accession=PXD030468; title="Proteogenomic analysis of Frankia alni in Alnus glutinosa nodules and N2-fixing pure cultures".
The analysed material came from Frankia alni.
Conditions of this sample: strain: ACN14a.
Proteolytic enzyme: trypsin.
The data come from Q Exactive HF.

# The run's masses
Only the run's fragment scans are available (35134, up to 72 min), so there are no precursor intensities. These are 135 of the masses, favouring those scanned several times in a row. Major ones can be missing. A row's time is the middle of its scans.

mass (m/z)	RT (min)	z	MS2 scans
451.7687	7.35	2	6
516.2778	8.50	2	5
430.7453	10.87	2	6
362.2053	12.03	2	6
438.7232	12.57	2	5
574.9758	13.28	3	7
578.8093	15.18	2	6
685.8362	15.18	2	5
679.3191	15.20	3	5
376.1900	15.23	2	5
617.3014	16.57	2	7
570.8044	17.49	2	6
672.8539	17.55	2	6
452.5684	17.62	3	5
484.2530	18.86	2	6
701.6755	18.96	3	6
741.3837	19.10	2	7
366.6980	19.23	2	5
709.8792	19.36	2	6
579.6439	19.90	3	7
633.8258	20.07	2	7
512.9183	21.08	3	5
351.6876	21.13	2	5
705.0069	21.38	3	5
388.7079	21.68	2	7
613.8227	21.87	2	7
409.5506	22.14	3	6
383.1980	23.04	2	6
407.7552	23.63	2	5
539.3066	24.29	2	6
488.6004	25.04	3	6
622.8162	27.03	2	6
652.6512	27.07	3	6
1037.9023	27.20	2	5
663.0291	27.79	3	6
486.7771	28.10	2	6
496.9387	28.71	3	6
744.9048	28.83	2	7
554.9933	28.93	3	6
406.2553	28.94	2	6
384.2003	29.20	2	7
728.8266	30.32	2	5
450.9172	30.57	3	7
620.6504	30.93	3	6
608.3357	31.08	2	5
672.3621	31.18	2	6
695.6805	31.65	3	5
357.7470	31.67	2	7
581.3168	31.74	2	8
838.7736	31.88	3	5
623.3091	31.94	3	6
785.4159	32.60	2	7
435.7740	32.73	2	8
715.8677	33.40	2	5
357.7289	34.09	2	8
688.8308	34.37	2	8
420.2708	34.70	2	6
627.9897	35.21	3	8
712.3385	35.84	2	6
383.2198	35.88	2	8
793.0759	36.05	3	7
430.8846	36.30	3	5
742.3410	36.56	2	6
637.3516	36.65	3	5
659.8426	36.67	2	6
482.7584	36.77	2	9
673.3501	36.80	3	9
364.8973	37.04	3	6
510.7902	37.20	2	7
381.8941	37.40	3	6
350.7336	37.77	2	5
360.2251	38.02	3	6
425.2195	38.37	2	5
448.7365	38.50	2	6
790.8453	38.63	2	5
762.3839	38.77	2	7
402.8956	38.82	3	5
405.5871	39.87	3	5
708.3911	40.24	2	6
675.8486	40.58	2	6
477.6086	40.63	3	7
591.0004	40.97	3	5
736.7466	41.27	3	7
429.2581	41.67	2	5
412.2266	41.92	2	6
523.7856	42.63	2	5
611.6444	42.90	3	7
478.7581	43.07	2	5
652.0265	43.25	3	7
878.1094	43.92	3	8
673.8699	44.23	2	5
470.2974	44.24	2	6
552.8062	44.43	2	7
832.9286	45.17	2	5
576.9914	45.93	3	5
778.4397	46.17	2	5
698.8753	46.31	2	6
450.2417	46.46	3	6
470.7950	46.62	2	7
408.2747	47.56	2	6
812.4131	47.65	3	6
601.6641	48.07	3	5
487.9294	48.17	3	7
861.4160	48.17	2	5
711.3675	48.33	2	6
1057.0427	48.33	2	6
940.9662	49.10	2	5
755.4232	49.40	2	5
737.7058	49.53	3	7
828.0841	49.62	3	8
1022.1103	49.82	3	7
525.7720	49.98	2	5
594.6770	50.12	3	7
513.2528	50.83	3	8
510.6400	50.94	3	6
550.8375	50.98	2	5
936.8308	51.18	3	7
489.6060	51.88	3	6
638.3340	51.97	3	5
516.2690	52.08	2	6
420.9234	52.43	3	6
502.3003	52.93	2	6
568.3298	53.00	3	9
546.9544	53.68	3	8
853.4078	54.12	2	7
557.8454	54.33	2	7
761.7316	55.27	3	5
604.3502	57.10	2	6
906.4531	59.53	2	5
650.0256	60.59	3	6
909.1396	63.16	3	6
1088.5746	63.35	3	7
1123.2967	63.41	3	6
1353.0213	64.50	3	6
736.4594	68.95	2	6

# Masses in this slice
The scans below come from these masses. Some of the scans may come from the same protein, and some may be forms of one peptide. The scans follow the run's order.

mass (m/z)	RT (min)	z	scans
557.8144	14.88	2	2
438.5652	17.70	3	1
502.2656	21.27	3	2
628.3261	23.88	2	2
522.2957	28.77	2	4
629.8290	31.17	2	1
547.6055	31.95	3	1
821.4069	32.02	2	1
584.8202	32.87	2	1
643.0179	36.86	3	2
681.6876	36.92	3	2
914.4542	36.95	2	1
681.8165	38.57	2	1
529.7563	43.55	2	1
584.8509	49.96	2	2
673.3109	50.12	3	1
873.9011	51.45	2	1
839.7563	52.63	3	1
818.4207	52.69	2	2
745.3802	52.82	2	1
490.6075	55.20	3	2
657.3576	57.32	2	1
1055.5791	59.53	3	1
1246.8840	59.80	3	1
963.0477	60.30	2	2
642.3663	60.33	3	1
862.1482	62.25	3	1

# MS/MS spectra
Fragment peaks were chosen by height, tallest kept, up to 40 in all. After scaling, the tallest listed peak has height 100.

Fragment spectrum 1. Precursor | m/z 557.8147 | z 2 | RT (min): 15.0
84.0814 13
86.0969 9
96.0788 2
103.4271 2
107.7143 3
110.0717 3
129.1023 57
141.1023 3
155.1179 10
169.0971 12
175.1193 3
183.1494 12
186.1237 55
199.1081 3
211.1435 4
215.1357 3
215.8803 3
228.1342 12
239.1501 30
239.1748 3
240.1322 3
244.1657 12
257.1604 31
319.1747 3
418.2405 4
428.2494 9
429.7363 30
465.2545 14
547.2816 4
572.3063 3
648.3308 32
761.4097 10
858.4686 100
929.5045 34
Candidates, best first:
* GKAPITEVSGR 99%
Fragment matches: y8 at 858.4686; b2 at 186.1237; y9 at 929.5045; y6 at 648.3308; b3 at 257.1604; y8++ at 429.7363; b3-H2O at 239.1501; y9++ at 465.2545; immonium K-NH3 at 84.0814; b2-NH3 at 169.0971; int(PI-CO) at 183.1494; y7 at 761.4097; immonium L/I at 86.0969; y4 at 418.2405; int(PI) at 211.1435; y5 at 547.2816; y1 at 175.1193; b3-NH3 at 240.1322; y3 at 319.1747

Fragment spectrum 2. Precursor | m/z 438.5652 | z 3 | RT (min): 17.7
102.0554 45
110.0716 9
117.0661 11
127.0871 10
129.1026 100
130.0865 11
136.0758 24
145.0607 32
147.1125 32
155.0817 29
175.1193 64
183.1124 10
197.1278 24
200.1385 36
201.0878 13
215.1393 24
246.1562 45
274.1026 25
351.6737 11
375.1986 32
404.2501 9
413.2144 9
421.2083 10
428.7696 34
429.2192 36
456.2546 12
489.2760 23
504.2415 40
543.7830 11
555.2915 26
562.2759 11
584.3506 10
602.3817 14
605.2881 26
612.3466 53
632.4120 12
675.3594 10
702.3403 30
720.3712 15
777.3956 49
Candidates, best first:
* NIRVEPTEEAR 99%
Fragment matches: y1 at 175.1193; b5 at 612.3466; immonium E at 102.0554; y2 at 246.1562; y4 at 504.2415; a2 at 200.1385; y3 at 375.1986; y6 at 702.3403; y5 at 605.2881; y6++ at 351.6737; y9++ at 543.7830; a5 at 584.3506

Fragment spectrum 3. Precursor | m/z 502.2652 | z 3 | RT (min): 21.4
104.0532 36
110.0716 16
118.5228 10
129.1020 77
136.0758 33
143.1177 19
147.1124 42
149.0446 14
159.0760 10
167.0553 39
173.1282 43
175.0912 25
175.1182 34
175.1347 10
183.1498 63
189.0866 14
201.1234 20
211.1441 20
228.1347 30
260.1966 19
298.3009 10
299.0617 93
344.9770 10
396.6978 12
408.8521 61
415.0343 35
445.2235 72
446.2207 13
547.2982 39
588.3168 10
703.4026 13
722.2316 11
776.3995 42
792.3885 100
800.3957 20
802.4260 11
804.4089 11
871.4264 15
Candidates, best first: none found

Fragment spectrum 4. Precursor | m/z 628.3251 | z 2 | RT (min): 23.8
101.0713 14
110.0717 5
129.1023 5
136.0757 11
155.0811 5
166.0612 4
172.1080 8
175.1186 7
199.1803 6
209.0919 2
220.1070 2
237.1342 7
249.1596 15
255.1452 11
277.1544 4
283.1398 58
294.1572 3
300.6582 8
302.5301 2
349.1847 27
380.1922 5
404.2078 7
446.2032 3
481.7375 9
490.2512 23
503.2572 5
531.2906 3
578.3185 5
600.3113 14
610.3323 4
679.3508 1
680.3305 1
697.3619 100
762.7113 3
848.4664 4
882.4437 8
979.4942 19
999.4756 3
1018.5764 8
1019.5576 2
Candidates, best first:
* YLPGQPPPSGSR 99%
Fragment matches: y7 at 697.3619; int(PGQ) at 283.1398; y7++ at 349.1847; y10++ at 490.2512; y10 at 979.4942; a2 at 249.1596; y6 at 600.3113; immonium Q at 101.0713; immonium Y at 136.0757; y10-NH3++ at 481.7375; y6++ at 300.6582; y9 at 882.4437; y1 at 175.1186; y8-H2O++ at 404.2078; int(PG) at 155.0811; int(PGQP) at 380.1922; y5 at 503.2572; b2 at 277.1544; y7-NH3 at 680.3305; y7-H2O at 679.3508

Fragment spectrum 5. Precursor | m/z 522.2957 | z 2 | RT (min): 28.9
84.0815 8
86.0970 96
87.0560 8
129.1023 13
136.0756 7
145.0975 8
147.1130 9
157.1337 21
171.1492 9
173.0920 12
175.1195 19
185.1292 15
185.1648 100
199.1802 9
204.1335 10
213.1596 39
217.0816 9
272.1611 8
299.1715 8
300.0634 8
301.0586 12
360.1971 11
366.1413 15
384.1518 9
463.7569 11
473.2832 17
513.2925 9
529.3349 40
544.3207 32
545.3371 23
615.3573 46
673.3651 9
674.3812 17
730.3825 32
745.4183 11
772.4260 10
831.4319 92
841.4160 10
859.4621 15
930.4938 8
Candidates, best first:
* VLTDAAINAR 99%
Fragment matches: a2 at 185.1648; immonium L/I at 86.0970; y8 at 831.4319; y6 at 615.3573; b2 at 213.1596; y7 at 730.3825; y5 at 544.3207; int(AI-CO) at 157.1337; y1 at 175.1195; y4 at 473.2832; int(AI) at 185.1292; y3 at 360.1971; y9-H2O++ at 463.7569; int(TD) at 217.0816; precursor-H2O++ at 513.2925; immonium N at 87.0560; int(AIN) at 299.1715

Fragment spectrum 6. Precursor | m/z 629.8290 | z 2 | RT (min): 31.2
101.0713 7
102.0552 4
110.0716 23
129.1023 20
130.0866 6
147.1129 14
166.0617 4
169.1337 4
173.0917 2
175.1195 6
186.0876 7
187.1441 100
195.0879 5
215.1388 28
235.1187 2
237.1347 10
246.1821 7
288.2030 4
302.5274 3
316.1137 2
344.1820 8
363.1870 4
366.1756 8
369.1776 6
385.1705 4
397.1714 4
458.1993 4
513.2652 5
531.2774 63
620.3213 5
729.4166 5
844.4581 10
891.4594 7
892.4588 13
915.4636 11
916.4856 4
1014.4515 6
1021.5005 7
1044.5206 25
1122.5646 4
Candidates, best first:
* TIEADVVPASEK 99%
Fragment matches: a2 at 187.1441; y5 at 531.2774; b2 at 215.1388; y10 at 1044.5206; y1-H2O at 129.1023; y1 at 147.1129; b3 at 344.1820; y1-NH3 at 130.0866; y7 at 729.4166; y5-H2O at 513.2652; immonium E at 102.0552; int(PASE) at 385.1705; y3 at 363.1870; int(EAD) at 316.1137

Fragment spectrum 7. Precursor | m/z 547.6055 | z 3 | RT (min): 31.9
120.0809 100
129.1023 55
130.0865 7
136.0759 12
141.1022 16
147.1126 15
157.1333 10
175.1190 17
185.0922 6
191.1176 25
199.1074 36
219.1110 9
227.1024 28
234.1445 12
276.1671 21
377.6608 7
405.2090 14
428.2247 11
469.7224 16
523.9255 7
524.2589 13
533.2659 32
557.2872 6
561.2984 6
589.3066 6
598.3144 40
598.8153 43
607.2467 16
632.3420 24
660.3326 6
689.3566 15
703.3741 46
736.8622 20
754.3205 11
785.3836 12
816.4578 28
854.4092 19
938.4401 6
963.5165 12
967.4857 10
Candidates, best first:
* APDQEHFLAVQETR 99%
Fragment matches: immonium F at 120.0809; y6 at 703.3741; y4 at 533.2659; y7 at 816.4578; y5 at 632.3420; y2 at 276.1671; y12++ at 736.8622; y1 at 175.1190; b8++ at 469.7224; a2 at 141.1022; int(PDQEH) at 607.2467; y3 at 405.2090; y8 at 963.5165; y13++ at 785.3836; int(PDQEHF) at 754.3205; y13+++ at 523.9255; b8 at 938.4401

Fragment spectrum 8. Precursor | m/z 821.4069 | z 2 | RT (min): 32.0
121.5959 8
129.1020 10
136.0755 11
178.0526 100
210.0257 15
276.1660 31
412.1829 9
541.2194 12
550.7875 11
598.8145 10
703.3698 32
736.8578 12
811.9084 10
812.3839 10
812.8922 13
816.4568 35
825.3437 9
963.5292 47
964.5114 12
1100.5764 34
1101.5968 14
Candidates, best first:
* APDQEHFLAVQETR at M+1 99%
Fragment matches: y8 at 963.5292; y7 at 816.4568; y9 at 1100.5764; y6 at 703.3698; y2 at 276.1660; precursor-NH3++ iso1 at 812.8922; y12++ at 736.8578; b5 at 541.2194; y9++ at 550.7875; precursor-NH3++ at 812.3839; precursor-H2O++ at 811.9084; b4 at 412.1829; b7 at 825.3437

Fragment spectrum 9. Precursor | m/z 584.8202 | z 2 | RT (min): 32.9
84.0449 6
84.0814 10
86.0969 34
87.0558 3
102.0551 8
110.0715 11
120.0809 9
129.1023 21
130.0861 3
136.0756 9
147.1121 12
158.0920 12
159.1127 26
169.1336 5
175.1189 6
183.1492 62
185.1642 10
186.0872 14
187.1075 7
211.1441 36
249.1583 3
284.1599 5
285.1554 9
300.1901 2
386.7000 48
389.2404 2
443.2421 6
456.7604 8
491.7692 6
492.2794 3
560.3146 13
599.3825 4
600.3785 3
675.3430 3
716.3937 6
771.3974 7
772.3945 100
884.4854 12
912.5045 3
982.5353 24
Candidates, best first:
* SVPLPDSAQVR 99%
Fragment matches: y7 at 772.3945; int(PL-CO) at 183.1492; y7++ at 386.7000; int(PL) at 211.1441; immonium L/I at 86.0969; a2 at 159.1127; y9 at 982.5353; y5 at 560.3146; y1-NH3 at 158.0920; b2 at 187.1075; y1 at 175.1189; immonium Q-NH3 at 84.0449; y8++ at 443.2421; y9++ at 491.7692; b3 at 284.1599; y6 at 675.3430

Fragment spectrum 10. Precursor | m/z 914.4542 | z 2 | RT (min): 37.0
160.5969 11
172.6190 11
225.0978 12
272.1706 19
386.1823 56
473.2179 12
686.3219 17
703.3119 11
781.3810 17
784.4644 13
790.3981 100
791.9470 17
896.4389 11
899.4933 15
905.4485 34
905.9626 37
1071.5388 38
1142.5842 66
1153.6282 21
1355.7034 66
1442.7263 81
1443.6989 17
Candidates, best first:
* TFHSGGVAGDDITQGLPR 90%
Fragment matches: y16++ at 790.3981; y15 at 1442.7263; y14 at 1355.7034; y11 at 1142.5842; b3 at 386.1823; y10 at 1071.5388; precursor-H2O++ at 905.4485; y2 at 272.1706; y16-H2O++ at 781.3810; b7 at 686.3219; y8 at 899.4933; y7 at 784.4644; b4 at 473.2179; int(HS) at 225.0978

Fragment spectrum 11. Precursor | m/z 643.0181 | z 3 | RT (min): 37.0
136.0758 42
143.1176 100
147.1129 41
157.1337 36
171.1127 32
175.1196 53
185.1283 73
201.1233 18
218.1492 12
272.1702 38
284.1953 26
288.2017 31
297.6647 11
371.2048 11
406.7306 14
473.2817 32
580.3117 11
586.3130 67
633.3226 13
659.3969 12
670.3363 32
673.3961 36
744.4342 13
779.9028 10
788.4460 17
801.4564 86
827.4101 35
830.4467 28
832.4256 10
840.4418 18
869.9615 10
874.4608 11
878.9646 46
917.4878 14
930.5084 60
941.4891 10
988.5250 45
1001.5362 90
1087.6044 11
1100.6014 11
Candidates, best first: not identified
Seems to contain ions of: ALVAEGATVVAGAR, 2+, precursor 642.87. Ions: y1 at 175.1196; b2 at 185.1283; b3 at 284.1953; y5 at 473.2817; y7 at 673.3961; y8 at 744.4342; y9 at 801.4564; y11 at 1001.5362; y12 at 1100.6014

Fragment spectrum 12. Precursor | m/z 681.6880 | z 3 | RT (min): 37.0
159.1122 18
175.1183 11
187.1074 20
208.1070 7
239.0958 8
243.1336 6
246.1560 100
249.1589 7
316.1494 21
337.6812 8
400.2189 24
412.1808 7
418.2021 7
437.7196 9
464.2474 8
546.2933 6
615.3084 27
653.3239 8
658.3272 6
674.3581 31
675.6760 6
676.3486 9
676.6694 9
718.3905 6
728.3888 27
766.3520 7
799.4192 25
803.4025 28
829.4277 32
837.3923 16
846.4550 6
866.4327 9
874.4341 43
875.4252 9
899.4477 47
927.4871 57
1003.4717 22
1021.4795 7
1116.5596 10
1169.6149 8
Candidates, best first:
* RLETDLAQLEAEGAKGDAR 99%
Fragment matches: y2 at 246.1560; b8 at 927.4871; b17++ at 899.4477; y9 at 874.4341; y7 at 674.3581; y8 at 803.4025; b6 at 728.3888; b5 at 615.3084; b7 at 799.4192; b7++ at 400.2189; y10 at 1003.4717; y1 at 175.1183; y11 at 1116.5596; b12-H2O++ at 676.3486; y9++ at 437.7196; y7++ at 337.6812; b8++ at 464.2474; b10 at 1169.6149; y4 at 418.2021; int(LE) at 243.1336; y13++ at 658.3272; y5 at 546.2933; precursor-H2O+++ at 675.6760

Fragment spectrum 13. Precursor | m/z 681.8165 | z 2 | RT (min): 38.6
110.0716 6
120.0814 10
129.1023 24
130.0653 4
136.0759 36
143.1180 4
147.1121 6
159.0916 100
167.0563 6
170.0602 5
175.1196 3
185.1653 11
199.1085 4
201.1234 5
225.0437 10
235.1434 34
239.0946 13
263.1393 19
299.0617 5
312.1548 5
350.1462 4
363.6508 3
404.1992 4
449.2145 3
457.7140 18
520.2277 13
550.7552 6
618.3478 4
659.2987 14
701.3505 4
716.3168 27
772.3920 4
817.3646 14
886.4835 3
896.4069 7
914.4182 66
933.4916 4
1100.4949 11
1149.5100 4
Candidates, best first:
* VYWPTGPGENDK 90%
Fragment matches: immonium W at 159.0916; y9 at 914.4182; immonium Y at 136.0759; a2 at 235.1434; y7 at 716.3168; y1-H2O at 129.1023; b2 at 263.1393; y9++ at 457.7140; y6 at 659.2987; y8 at 817.3646; y10 at 1100.4949; y9-H2O at 896.4069; y1 at 147.1121; y10++ at 550.7552; int(PT) at 199.1085; y7-NH3++ at 350.1462; b3 at 449.2145

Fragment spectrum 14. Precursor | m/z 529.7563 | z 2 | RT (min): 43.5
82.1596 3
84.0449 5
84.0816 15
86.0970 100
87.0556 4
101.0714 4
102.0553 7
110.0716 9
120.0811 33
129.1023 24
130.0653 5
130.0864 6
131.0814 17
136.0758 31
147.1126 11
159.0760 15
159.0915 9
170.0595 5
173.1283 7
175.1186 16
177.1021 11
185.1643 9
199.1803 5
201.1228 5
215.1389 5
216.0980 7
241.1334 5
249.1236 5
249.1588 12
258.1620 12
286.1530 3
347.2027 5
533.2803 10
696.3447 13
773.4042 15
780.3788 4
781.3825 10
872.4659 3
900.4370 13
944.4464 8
Candidates, best first:
* SAGFYWATR 99%
Fragment matches: immonium F at 120.0811; immonium Y at 136.0758; a2 at 131.0814; y1 at 175.1186; b2 at 159.0760; y7 at 900.4370; y5 at 696.3447; y4 at 533.2803; immonium W at 159.0915; b3 at 216.0980; y3 at 347.2027

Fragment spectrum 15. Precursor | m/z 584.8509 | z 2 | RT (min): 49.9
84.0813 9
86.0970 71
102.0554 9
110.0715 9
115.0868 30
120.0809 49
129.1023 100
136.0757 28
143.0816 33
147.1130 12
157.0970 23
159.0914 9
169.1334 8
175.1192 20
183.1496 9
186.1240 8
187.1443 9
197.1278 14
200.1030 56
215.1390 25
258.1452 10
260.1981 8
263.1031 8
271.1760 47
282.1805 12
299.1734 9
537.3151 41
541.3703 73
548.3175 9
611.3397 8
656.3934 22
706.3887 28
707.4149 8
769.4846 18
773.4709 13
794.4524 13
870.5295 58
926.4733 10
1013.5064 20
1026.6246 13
Candidates, best first:
* AAGVTLDPALLK 99%
Fragment matches: y1-H2O at 129.1023; y5 at 541.3703; immonium L/I at 86.0970; y8 at 870.5295; b3 at 200.1030; a4 at 271.1760; b2 at 143.0816; a2 at 115.0868; int(TL) at 215.1390; int(GV) at 157.0970; y6 at 656.3934; y7 at 769.4846; int(TL-H2O) at 197.1278; y10 at 1026.6246; int(PAL) at 282.1805; y1 at 147.1130; int(GVT) at 258.1452; immonium K-NH3 at 84.0813; b4 at 299.1734; int(TL-CO) at 187.1443; y2 at 260.1981

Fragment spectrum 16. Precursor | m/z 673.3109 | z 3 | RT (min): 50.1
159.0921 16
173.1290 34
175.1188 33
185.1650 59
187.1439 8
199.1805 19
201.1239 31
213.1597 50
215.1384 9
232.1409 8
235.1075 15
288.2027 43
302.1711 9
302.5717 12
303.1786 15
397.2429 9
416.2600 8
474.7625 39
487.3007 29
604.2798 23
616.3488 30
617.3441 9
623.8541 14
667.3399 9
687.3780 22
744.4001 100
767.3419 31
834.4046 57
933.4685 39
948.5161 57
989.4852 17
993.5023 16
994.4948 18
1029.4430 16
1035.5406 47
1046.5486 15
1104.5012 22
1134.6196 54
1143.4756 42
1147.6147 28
Candidates, best first:
* DRFGQYFDGGMGAEALQR 99%
Fragment matches: y7 at 744.4001; b10 at 1143.4756; y1 at 175.1188; b6 at 767.3419; y5 at 616.3488; y4 at 487.3007; b5 at 604.2798; y6 at 687.3780; y11 at 1104.5012; y10 at 989.4852; b8 at 1029.4430; y2 at 303.1786; y3 at 416.2600

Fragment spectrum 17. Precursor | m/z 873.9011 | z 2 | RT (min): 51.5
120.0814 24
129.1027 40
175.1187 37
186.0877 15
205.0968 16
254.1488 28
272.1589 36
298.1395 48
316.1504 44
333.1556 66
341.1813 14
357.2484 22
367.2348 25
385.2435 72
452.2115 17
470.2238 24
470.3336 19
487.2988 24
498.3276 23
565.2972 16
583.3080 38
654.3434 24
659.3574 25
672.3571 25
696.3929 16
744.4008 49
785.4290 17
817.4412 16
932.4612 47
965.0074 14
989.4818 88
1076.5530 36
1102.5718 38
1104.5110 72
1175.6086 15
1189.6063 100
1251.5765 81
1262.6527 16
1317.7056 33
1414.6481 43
Against scan 16, this peptide measures about 271.12 Da lighter. Shared peaks include that scan's y1, y4, y7, y10 and y11. Moved by the same mass: scan 16's b5 to 333.1556 (b3 here).
Candidates, best first:
* FGQYFDGGMGAEALQR 99%
Fragment matches: y10 at 989.4818; y12 at 1251.5765; y11 at 1104.5110; b3 at 333.1556; y7 at 744.4008; y9 at 932.4612; y13 at 1414.6481; y1 at 175.1187; y4 at 487.2988; immonium F at 120.0814; b2 at 205.0968

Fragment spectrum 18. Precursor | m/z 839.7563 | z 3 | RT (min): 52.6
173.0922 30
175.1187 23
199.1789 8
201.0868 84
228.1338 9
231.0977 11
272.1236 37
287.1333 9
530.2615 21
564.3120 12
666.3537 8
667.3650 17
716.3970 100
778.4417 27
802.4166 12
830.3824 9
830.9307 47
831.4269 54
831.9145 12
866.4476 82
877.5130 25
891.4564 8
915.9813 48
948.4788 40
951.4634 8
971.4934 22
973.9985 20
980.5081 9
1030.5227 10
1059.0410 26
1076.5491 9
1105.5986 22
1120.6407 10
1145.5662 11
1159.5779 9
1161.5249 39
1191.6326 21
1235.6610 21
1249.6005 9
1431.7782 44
Candidates, best first:
* AEAEGTQVAGGDPVDDKVTIEFLR 99%
Fragment matches: y12++ at 716.3970; b2 at 201.0868; y16++ at 866.4476; y15++ iso1 at 831.4269; y17++ at 915.9813; y15++ at 830.9307; y12 at 1431.7782; b3 at 272.1236; a2 at 173.0922; y6 at 778.4417; y20++ at 1059.0410; y7 at 877.5130; y1 at 175.1187; y18-NH3++ at 971.4934; y10 at 1235.6610; y4 at 564.3120; y14++ at 802.4166; y9 at 1120.6407; y19++ at 1030.5227; int(GTQ) at 287.1333; int(QV) at 228.1338

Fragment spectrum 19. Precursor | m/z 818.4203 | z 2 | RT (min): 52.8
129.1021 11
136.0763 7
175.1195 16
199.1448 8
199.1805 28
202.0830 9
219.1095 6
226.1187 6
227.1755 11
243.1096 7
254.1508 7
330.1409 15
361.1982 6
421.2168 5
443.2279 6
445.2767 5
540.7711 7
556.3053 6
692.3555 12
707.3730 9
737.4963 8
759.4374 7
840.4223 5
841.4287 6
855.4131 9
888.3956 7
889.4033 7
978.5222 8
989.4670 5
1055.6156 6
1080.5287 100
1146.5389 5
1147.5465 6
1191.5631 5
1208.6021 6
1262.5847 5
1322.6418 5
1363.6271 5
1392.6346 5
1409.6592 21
Candidates, best first:
* IISNQPQYSMLWR 99%
Fragment matches: y8 at 1080.5287; a2 at 199.1805; y11 at 1409.6592; y1 at 175.1195; int(SNQ) at 330.1409; y5 at 692.3555; b2 at 227.1755; int(SN) at 202.0830; y6 at 855.4131; y8++ at 540.7711; immonium Y at 136.0763; int(NQ) at 243.1096; y9 at 1208.6021; int(ISNQ) at 443.2279; y2 at 361.1982; int(QP) at 226.1187; b5 at 556.3053; y11-NH3 at 1392.6346; y9-NH3 at 1191.5631; y10 at 1322.6418

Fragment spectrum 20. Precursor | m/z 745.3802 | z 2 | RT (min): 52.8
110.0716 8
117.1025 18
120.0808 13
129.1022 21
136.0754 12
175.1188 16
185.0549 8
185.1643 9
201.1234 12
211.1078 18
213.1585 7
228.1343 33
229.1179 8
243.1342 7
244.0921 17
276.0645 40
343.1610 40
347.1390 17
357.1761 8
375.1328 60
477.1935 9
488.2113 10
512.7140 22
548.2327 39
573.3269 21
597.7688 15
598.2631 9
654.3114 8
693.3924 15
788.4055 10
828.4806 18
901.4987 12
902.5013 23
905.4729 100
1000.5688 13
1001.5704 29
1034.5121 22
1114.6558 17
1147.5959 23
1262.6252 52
Candidates, best first:
* VQDLEPDELLYR 99%
Fragment matches: y7 at 905.4729; y10 at 1262.6252; b3 at 343.1610; b2 at 228.1343; y9 at 1147.5959; y8 at 1034.5121; b2-NH3 at 211.1078; y1 at 175.1188; y5 at 693.3924; immonium Y at 136.0754; int(QDL) at 357.1761

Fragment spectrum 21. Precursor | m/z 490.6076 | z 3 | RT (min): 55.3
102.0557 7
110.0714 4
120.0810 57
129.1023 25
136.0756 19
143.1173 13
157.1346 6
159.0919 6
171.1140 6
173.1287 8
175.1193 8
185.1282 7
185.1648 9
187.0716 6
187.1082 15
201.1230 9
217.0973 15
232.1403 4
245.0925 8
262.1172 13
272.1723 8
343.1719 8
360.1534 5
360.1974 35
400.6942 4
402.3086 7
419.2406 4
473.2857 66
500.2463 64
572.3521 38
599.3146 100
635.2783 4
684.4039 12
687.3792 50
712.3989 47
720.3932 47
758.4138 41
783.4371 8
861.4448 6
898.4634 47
Candidates, best first:
* RIDDVLADVIQRG 99%
Fragment matches: b5 at 599.3146; y4 at 473.2857; b4 at 500.2463; y6 at 687.3792; b6 at 712.3989; b8 at 898.4634; y7 at 758.4138; y5 at 572.3521; y3 at 360.1974; a6 at 684.4039; b7 at 783.4371; y3-NH3 at 343.1719; int(LA) at 185.1282; int(AD) at 187.0716; int(LA-CO) at 157.1346; y2 at 232.1403

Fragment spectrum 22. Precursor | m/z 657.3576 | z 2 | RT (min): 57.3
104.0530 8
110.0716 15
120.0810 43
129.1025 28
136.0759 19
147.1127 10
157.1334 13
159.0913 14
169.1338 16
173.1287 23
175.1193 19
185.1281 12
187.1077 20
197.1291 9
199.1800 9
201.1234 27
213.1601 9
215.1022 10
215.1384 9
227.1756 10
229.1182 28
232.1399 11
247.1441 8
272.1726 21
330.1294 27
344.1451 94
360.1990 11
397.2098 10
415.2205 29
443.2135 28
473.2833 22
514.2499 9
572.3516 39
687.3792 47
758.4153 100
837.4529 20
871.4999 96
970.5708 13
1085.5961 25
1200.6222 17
Compared with scan 21, this peptide measures about 156.10 Da lighter. The peaks in common include scan 21's y2, y3, y4, y5, y6 and y7. Shifted by that mass: that scan's b4 to 344.1451 (b3 here), b5 to 443.2135 (b4 here).
Candidates, best first:
* IDDVLADVIQRG 99%
Fragment matches: y7 at 758.4153; y8 at 871.4999; b3 at 344.1451; y6 at 687.3792; y5 at 572.3516; a4 at 415.2205; b2 at 229.1182; b4 at 443.2135; a2 at 201.1234; int(DDV) at 330.1294; y10 at 1085.5961; y4 at 473.2833; int(DV-CO) at 187.1077; y11 at 1200.6222; int(LA-CO) at 157.1334; y9 at 970.5708; int(LA) at 185.1281; y2 at 232.1399; y3 at 360.1990; int(DV) at 215.1022; int(VL) at 213.1601

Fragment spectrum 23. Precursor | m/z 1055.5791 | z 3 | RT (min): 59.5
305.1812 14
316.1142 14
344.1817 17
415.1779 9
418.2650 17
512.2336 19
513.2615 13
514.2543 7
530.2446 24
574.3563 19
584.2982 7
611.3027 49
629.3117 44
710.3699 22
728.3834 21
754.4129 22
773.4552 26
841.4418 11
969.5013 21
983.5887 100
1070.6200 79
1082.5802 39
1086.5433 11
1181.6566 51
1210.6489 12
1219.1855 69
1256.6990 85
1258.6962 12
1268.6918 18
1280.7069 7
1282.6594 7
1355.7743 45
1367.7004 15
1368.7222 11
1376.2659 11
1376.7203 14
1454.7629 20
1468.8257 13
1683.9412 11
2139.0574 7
Candidates, best first:
* TIEADVVPASEKAGISQIVWSPIAQGVLTGK 99%
Fragment matches: y10 at 983.5887; y12 at 1256.6990; y11 at 1070.6200; y24++ at 1219.1855; b6-H2O at 611.3027; y13 at 1355.7743; b6 at 629.3117; b21-H2O++ at 1082.5802; y8 at 773.4552; b5 at 530.2446; b7-H2O at 710.3699; b7 at 728.3834; y6 at 574.3563; b5-H2O at 512.2336; y4 at 418.2650; b3 at 344.1817; int(EAD) at 316.1142; y3 at 305.1812; y24-NH3++ at 1210.6489; y16 at 1683.9412

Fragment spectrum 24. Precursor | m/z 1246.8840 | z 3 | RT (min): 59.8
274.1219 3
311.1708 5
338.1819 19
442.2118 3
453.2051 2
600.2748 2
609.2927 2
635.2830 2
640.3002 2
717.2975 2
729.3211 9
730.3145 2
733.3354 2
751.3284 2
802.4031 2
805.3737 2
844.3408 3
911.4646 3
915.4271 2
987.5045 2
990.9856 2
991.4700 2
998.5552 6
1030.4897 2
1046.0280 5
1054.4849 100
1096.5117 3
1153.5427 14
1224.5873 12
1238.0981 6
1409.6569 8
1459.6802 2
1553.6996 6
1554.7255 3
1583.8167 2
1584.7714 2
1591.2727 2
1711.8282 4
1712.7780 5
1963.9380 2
Candidates, best first:
* AAMYSVGAYEDGGSVEYGAFGTGSGQAVPLDEFDYR at M+2 85%
Fragment matches: y8 at 1054.4849; y2 at 338.1819; y9 at 1153.5427; y10 at 1224.5873; y5 at 729.3211; y12 at 1409.6569; y14 at 1553.6996; y6 at 844.3408; b3 at 274.1219; y4 at 600.2748; b8-H2O at 733.3354; y3 at 453.2051

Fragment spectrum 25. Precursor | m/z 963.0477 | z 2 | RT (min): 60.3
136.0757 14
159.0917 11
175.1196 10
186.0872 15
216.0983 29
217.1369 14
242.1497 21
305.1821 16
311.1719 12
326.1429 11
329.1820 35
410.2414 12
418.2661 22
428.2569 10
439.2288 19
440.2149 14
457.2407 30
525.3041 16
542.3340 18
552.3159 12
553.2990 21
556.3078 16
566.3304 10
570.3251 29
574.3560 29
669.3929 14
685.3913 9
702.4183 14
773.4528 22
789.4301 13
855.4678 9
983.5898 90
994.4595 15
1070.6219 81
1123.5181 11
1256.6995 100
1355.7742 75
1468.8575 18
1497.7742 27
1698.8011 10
Compared with scan 23, this peptide measures about 1239.63 Da lighter. The peaks in common include scan 23's y3, y4, y6, y8, y10, y11, y12 and y13.
Candidates, best first:
* AGISQIVWSPIAQGVLTGK 99%
Fragment matches: y12 at 1256.6995; y10 at 983.5898; y11 at 1070.6219; y13 at 1355.7742; b4 at 329.1820; b5 at 457.2407; int(SQ) at 216.0983; b6 at 570.3251; y6 at 574.3560; y8 at 773.4528; y4 at 418.2661; b3 at 242.1497; b6-NH3 at 553.2990; b5-H2O at 439.2288; a6 at 542.3340; y14 at 1468.8575; y3 at 305.1821; int(QG) at 186.0872; b5-NH3 at 440.2149; y7 at 702.4183; b7 at 669.3929; b4-H2O at 311.1719; int(PIAQ) at 410.2414; b6-H2O at 552.3159; immonium W at 159.0917; int(PIAQGV) at 566.3304; b8 at 855.4678; y7-NH3 at 685.3913

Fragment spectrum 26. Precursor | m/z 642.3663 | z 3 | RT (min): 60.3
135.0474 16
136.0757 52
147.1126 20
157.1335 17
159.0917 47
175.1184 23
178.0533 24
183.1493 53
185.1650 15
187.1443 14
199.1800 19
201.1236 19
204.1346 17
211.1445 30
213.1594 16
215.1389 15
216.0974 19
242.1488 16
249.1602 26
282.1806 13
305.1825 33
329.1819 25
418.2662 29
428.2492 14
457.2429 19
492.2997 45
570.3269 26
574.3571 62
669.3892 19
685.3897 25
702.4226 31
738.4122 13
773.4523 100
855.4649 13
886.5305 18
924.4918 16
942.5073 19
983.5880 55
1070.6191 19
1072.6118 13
The same neutral mass as scan 25, at another charge and at about the same time. The peaks in common include that scan's b8, y3, y4, y6, y7, y8, y10 and y11.
Candidates, best first:
* AGISQIVWSPIAQGVLTGK 99%
Fragment matches: y8 at 773.4523; y6 at 574.3571; y10 at 983.5880; int(PI-CO) at 183.1493; immonium W at 159.0917; y10++ at 492.2997; y3 at 305.1825; y7 at 702.4226; int(PI) at 211.1445; y4 at 418.2662; b6 at 570.3269; b4 at 329.1819; y7-NH3 at 685.3897; y1 at 147.1126; int(SQ) at 216.0974; y11 at 1070.6191; b9 at 942.5073; b7 at 669.3892; b5 at 457.2429; y4-NH3++ at 201.1236; y9 at 886.5305; y2 at 204.1346; b9-H2O at 924.4918; int(IV) at 213.1594; b3 at 242.1488; int(LT) at 215.1389; int(IV-CO) at 185.1650; int(SQIV) at 428.2492; int(LT-CO) at 187.1443; int(PIA) at 282.1806; b8 at 855.4649

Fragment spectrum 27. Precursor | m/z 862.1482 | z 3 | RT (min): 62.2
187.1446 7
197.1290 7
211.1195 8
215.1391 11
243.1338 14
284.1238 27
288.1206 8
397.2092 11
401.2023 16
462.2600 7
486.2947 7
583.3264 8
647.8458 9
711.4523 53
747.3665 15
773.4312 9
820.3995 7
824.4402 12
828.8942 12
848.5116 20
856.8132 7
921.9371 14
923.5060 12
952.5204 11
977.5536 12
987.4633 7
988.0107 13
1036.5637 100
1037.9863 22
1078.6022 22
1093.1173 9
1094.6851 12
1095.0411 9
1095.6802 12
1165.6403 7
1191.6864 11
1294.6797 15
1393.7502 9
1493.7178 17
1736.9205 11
Candidates, best first:
* ARPVVWDVLEEVITEHPVLLNR 90%
Fragment matches: y6 at 711.4523; y9 at 1078.6022; y7 at 848.5116; b11 at 1294.6797; y8 at 977.5536; b8 at 923.5060; b7 at 824.4402; y10 at 1191.6864; b15 at 1736.9205; b12 at 1393.7502; b11++ at 647.8458; b2-NH3 at 211.1195; b10++ at 583.3264; b10 at 1165.6403; b8++ at 462.2600

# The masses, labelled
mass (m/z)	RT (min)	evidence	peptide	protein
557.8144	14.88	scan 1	GKAPITEVSGR	rpoC
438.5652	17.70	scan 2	NIRVEPTEEAR	rpoC
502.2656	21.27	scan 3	unknown	-
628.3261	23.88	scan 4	YLPGQPPPSGSR	Potassium channel beta chain (Q0RFH3)
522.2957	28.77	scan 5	VLTDAAINAR	rpoC
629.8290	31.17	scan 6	TIEADVVPASEK	Potassium channel beta chain (Q0RFH3)
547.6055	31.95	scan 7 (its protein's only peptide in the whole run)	APDQEHFLAVQETR	Radical SAM core domain-containing protein (Q0RQT0) (rests on one peptide)
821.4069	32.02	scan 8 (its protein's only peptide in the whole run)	APDQEHFLAVQETR at M+1	Radical SAM core domain-containing protein (Q0RQT0) (rests on one peptide)
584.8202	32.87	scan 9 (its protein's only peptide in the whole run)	SVPLPDSAQVR	Putative NAD(P)H nitroreductase (Q0RUJ5) (rests on one peptide)
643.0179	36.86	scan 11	unknown	-
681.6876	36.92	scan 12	RLETDLAQLEAEGAKGDAR	rpoC
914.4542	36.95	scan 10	TFHSGGVAGDDITQGLPR	rpoC
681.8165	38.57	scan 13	VYWPTGPGENDK	Potassium channel beta chain (Q0RFH3)
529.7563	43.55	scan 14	SAGFYWATR	rpoC
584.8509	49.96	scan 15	AAGVTLDPALLK	Potassium channel beta chain (Q0RFH3)
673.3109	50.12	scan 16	DRFGQYFDGGMGAEALQR	rpoC
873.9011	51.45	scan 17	FGQYFDGGMGAEALQR	rpoC
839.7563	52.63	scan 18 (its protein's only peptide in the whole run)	AEAEGTQVAGGDPVDDKVTIEFLR	ATP-dependent DNA helicase (Q0RJ65) (rests on one peptide)
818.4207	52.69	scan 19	IISNQPQYSMLWR	Potassium channel beta chain (Q0RFH3)
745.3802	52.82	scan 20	VQDLEPDELLYR	rpoC
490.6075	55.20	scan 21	RIDDVLADVIQRG	Potassium channel beta chain (Q0RFH3)
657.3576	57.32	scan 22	IDDVLADVIQRG	Potassium channel beta chain (Q0RFH3)
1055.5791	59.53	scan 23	TIEADVVPASEKAGISQIVWSPIAQGVLTGK	Potassium channel beta chain (Q0RFH3)
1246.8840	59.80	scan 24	AAMYSVGAYEDGGSVEYGAFGTGSGQAVPLDEFDYR at M+2	rpoC
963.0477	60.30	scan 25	AGISQIVWSPIAQGVLTGK	Potassium channel beta chain (Q0RFH3)
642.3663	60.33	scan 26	AGISQIVWSPIAQGVLTGK	Potassium channel beta chain (Q0RFH3)
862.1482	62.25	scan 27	ARPVVWDVLEEVITEHPVLLNR	rpoC

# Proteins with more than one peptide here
- Scans 1, 2, 5, 10, 12, 14, 16, 17, 20, 24 and 27: 11 peptides of DNA-directed RNA polymerase subunit beta' (rpoC, Q0RRS9). These scans cover residues 176-194, 231-242, 246-263, 479-500, 704-712, 1000-1017, 1029-1039, 1207-1216 and 1244-1290 of its 1296 residues.
- Scans 4, 6, 13, 15, 19, 21, 22, 23, 25 and 26: 9 peptides of Potassium channel beta chain (FRAAL5130, Q0RFH3). These scans cover residues 81-92, 173-228 and 297-321 of its 321 residues.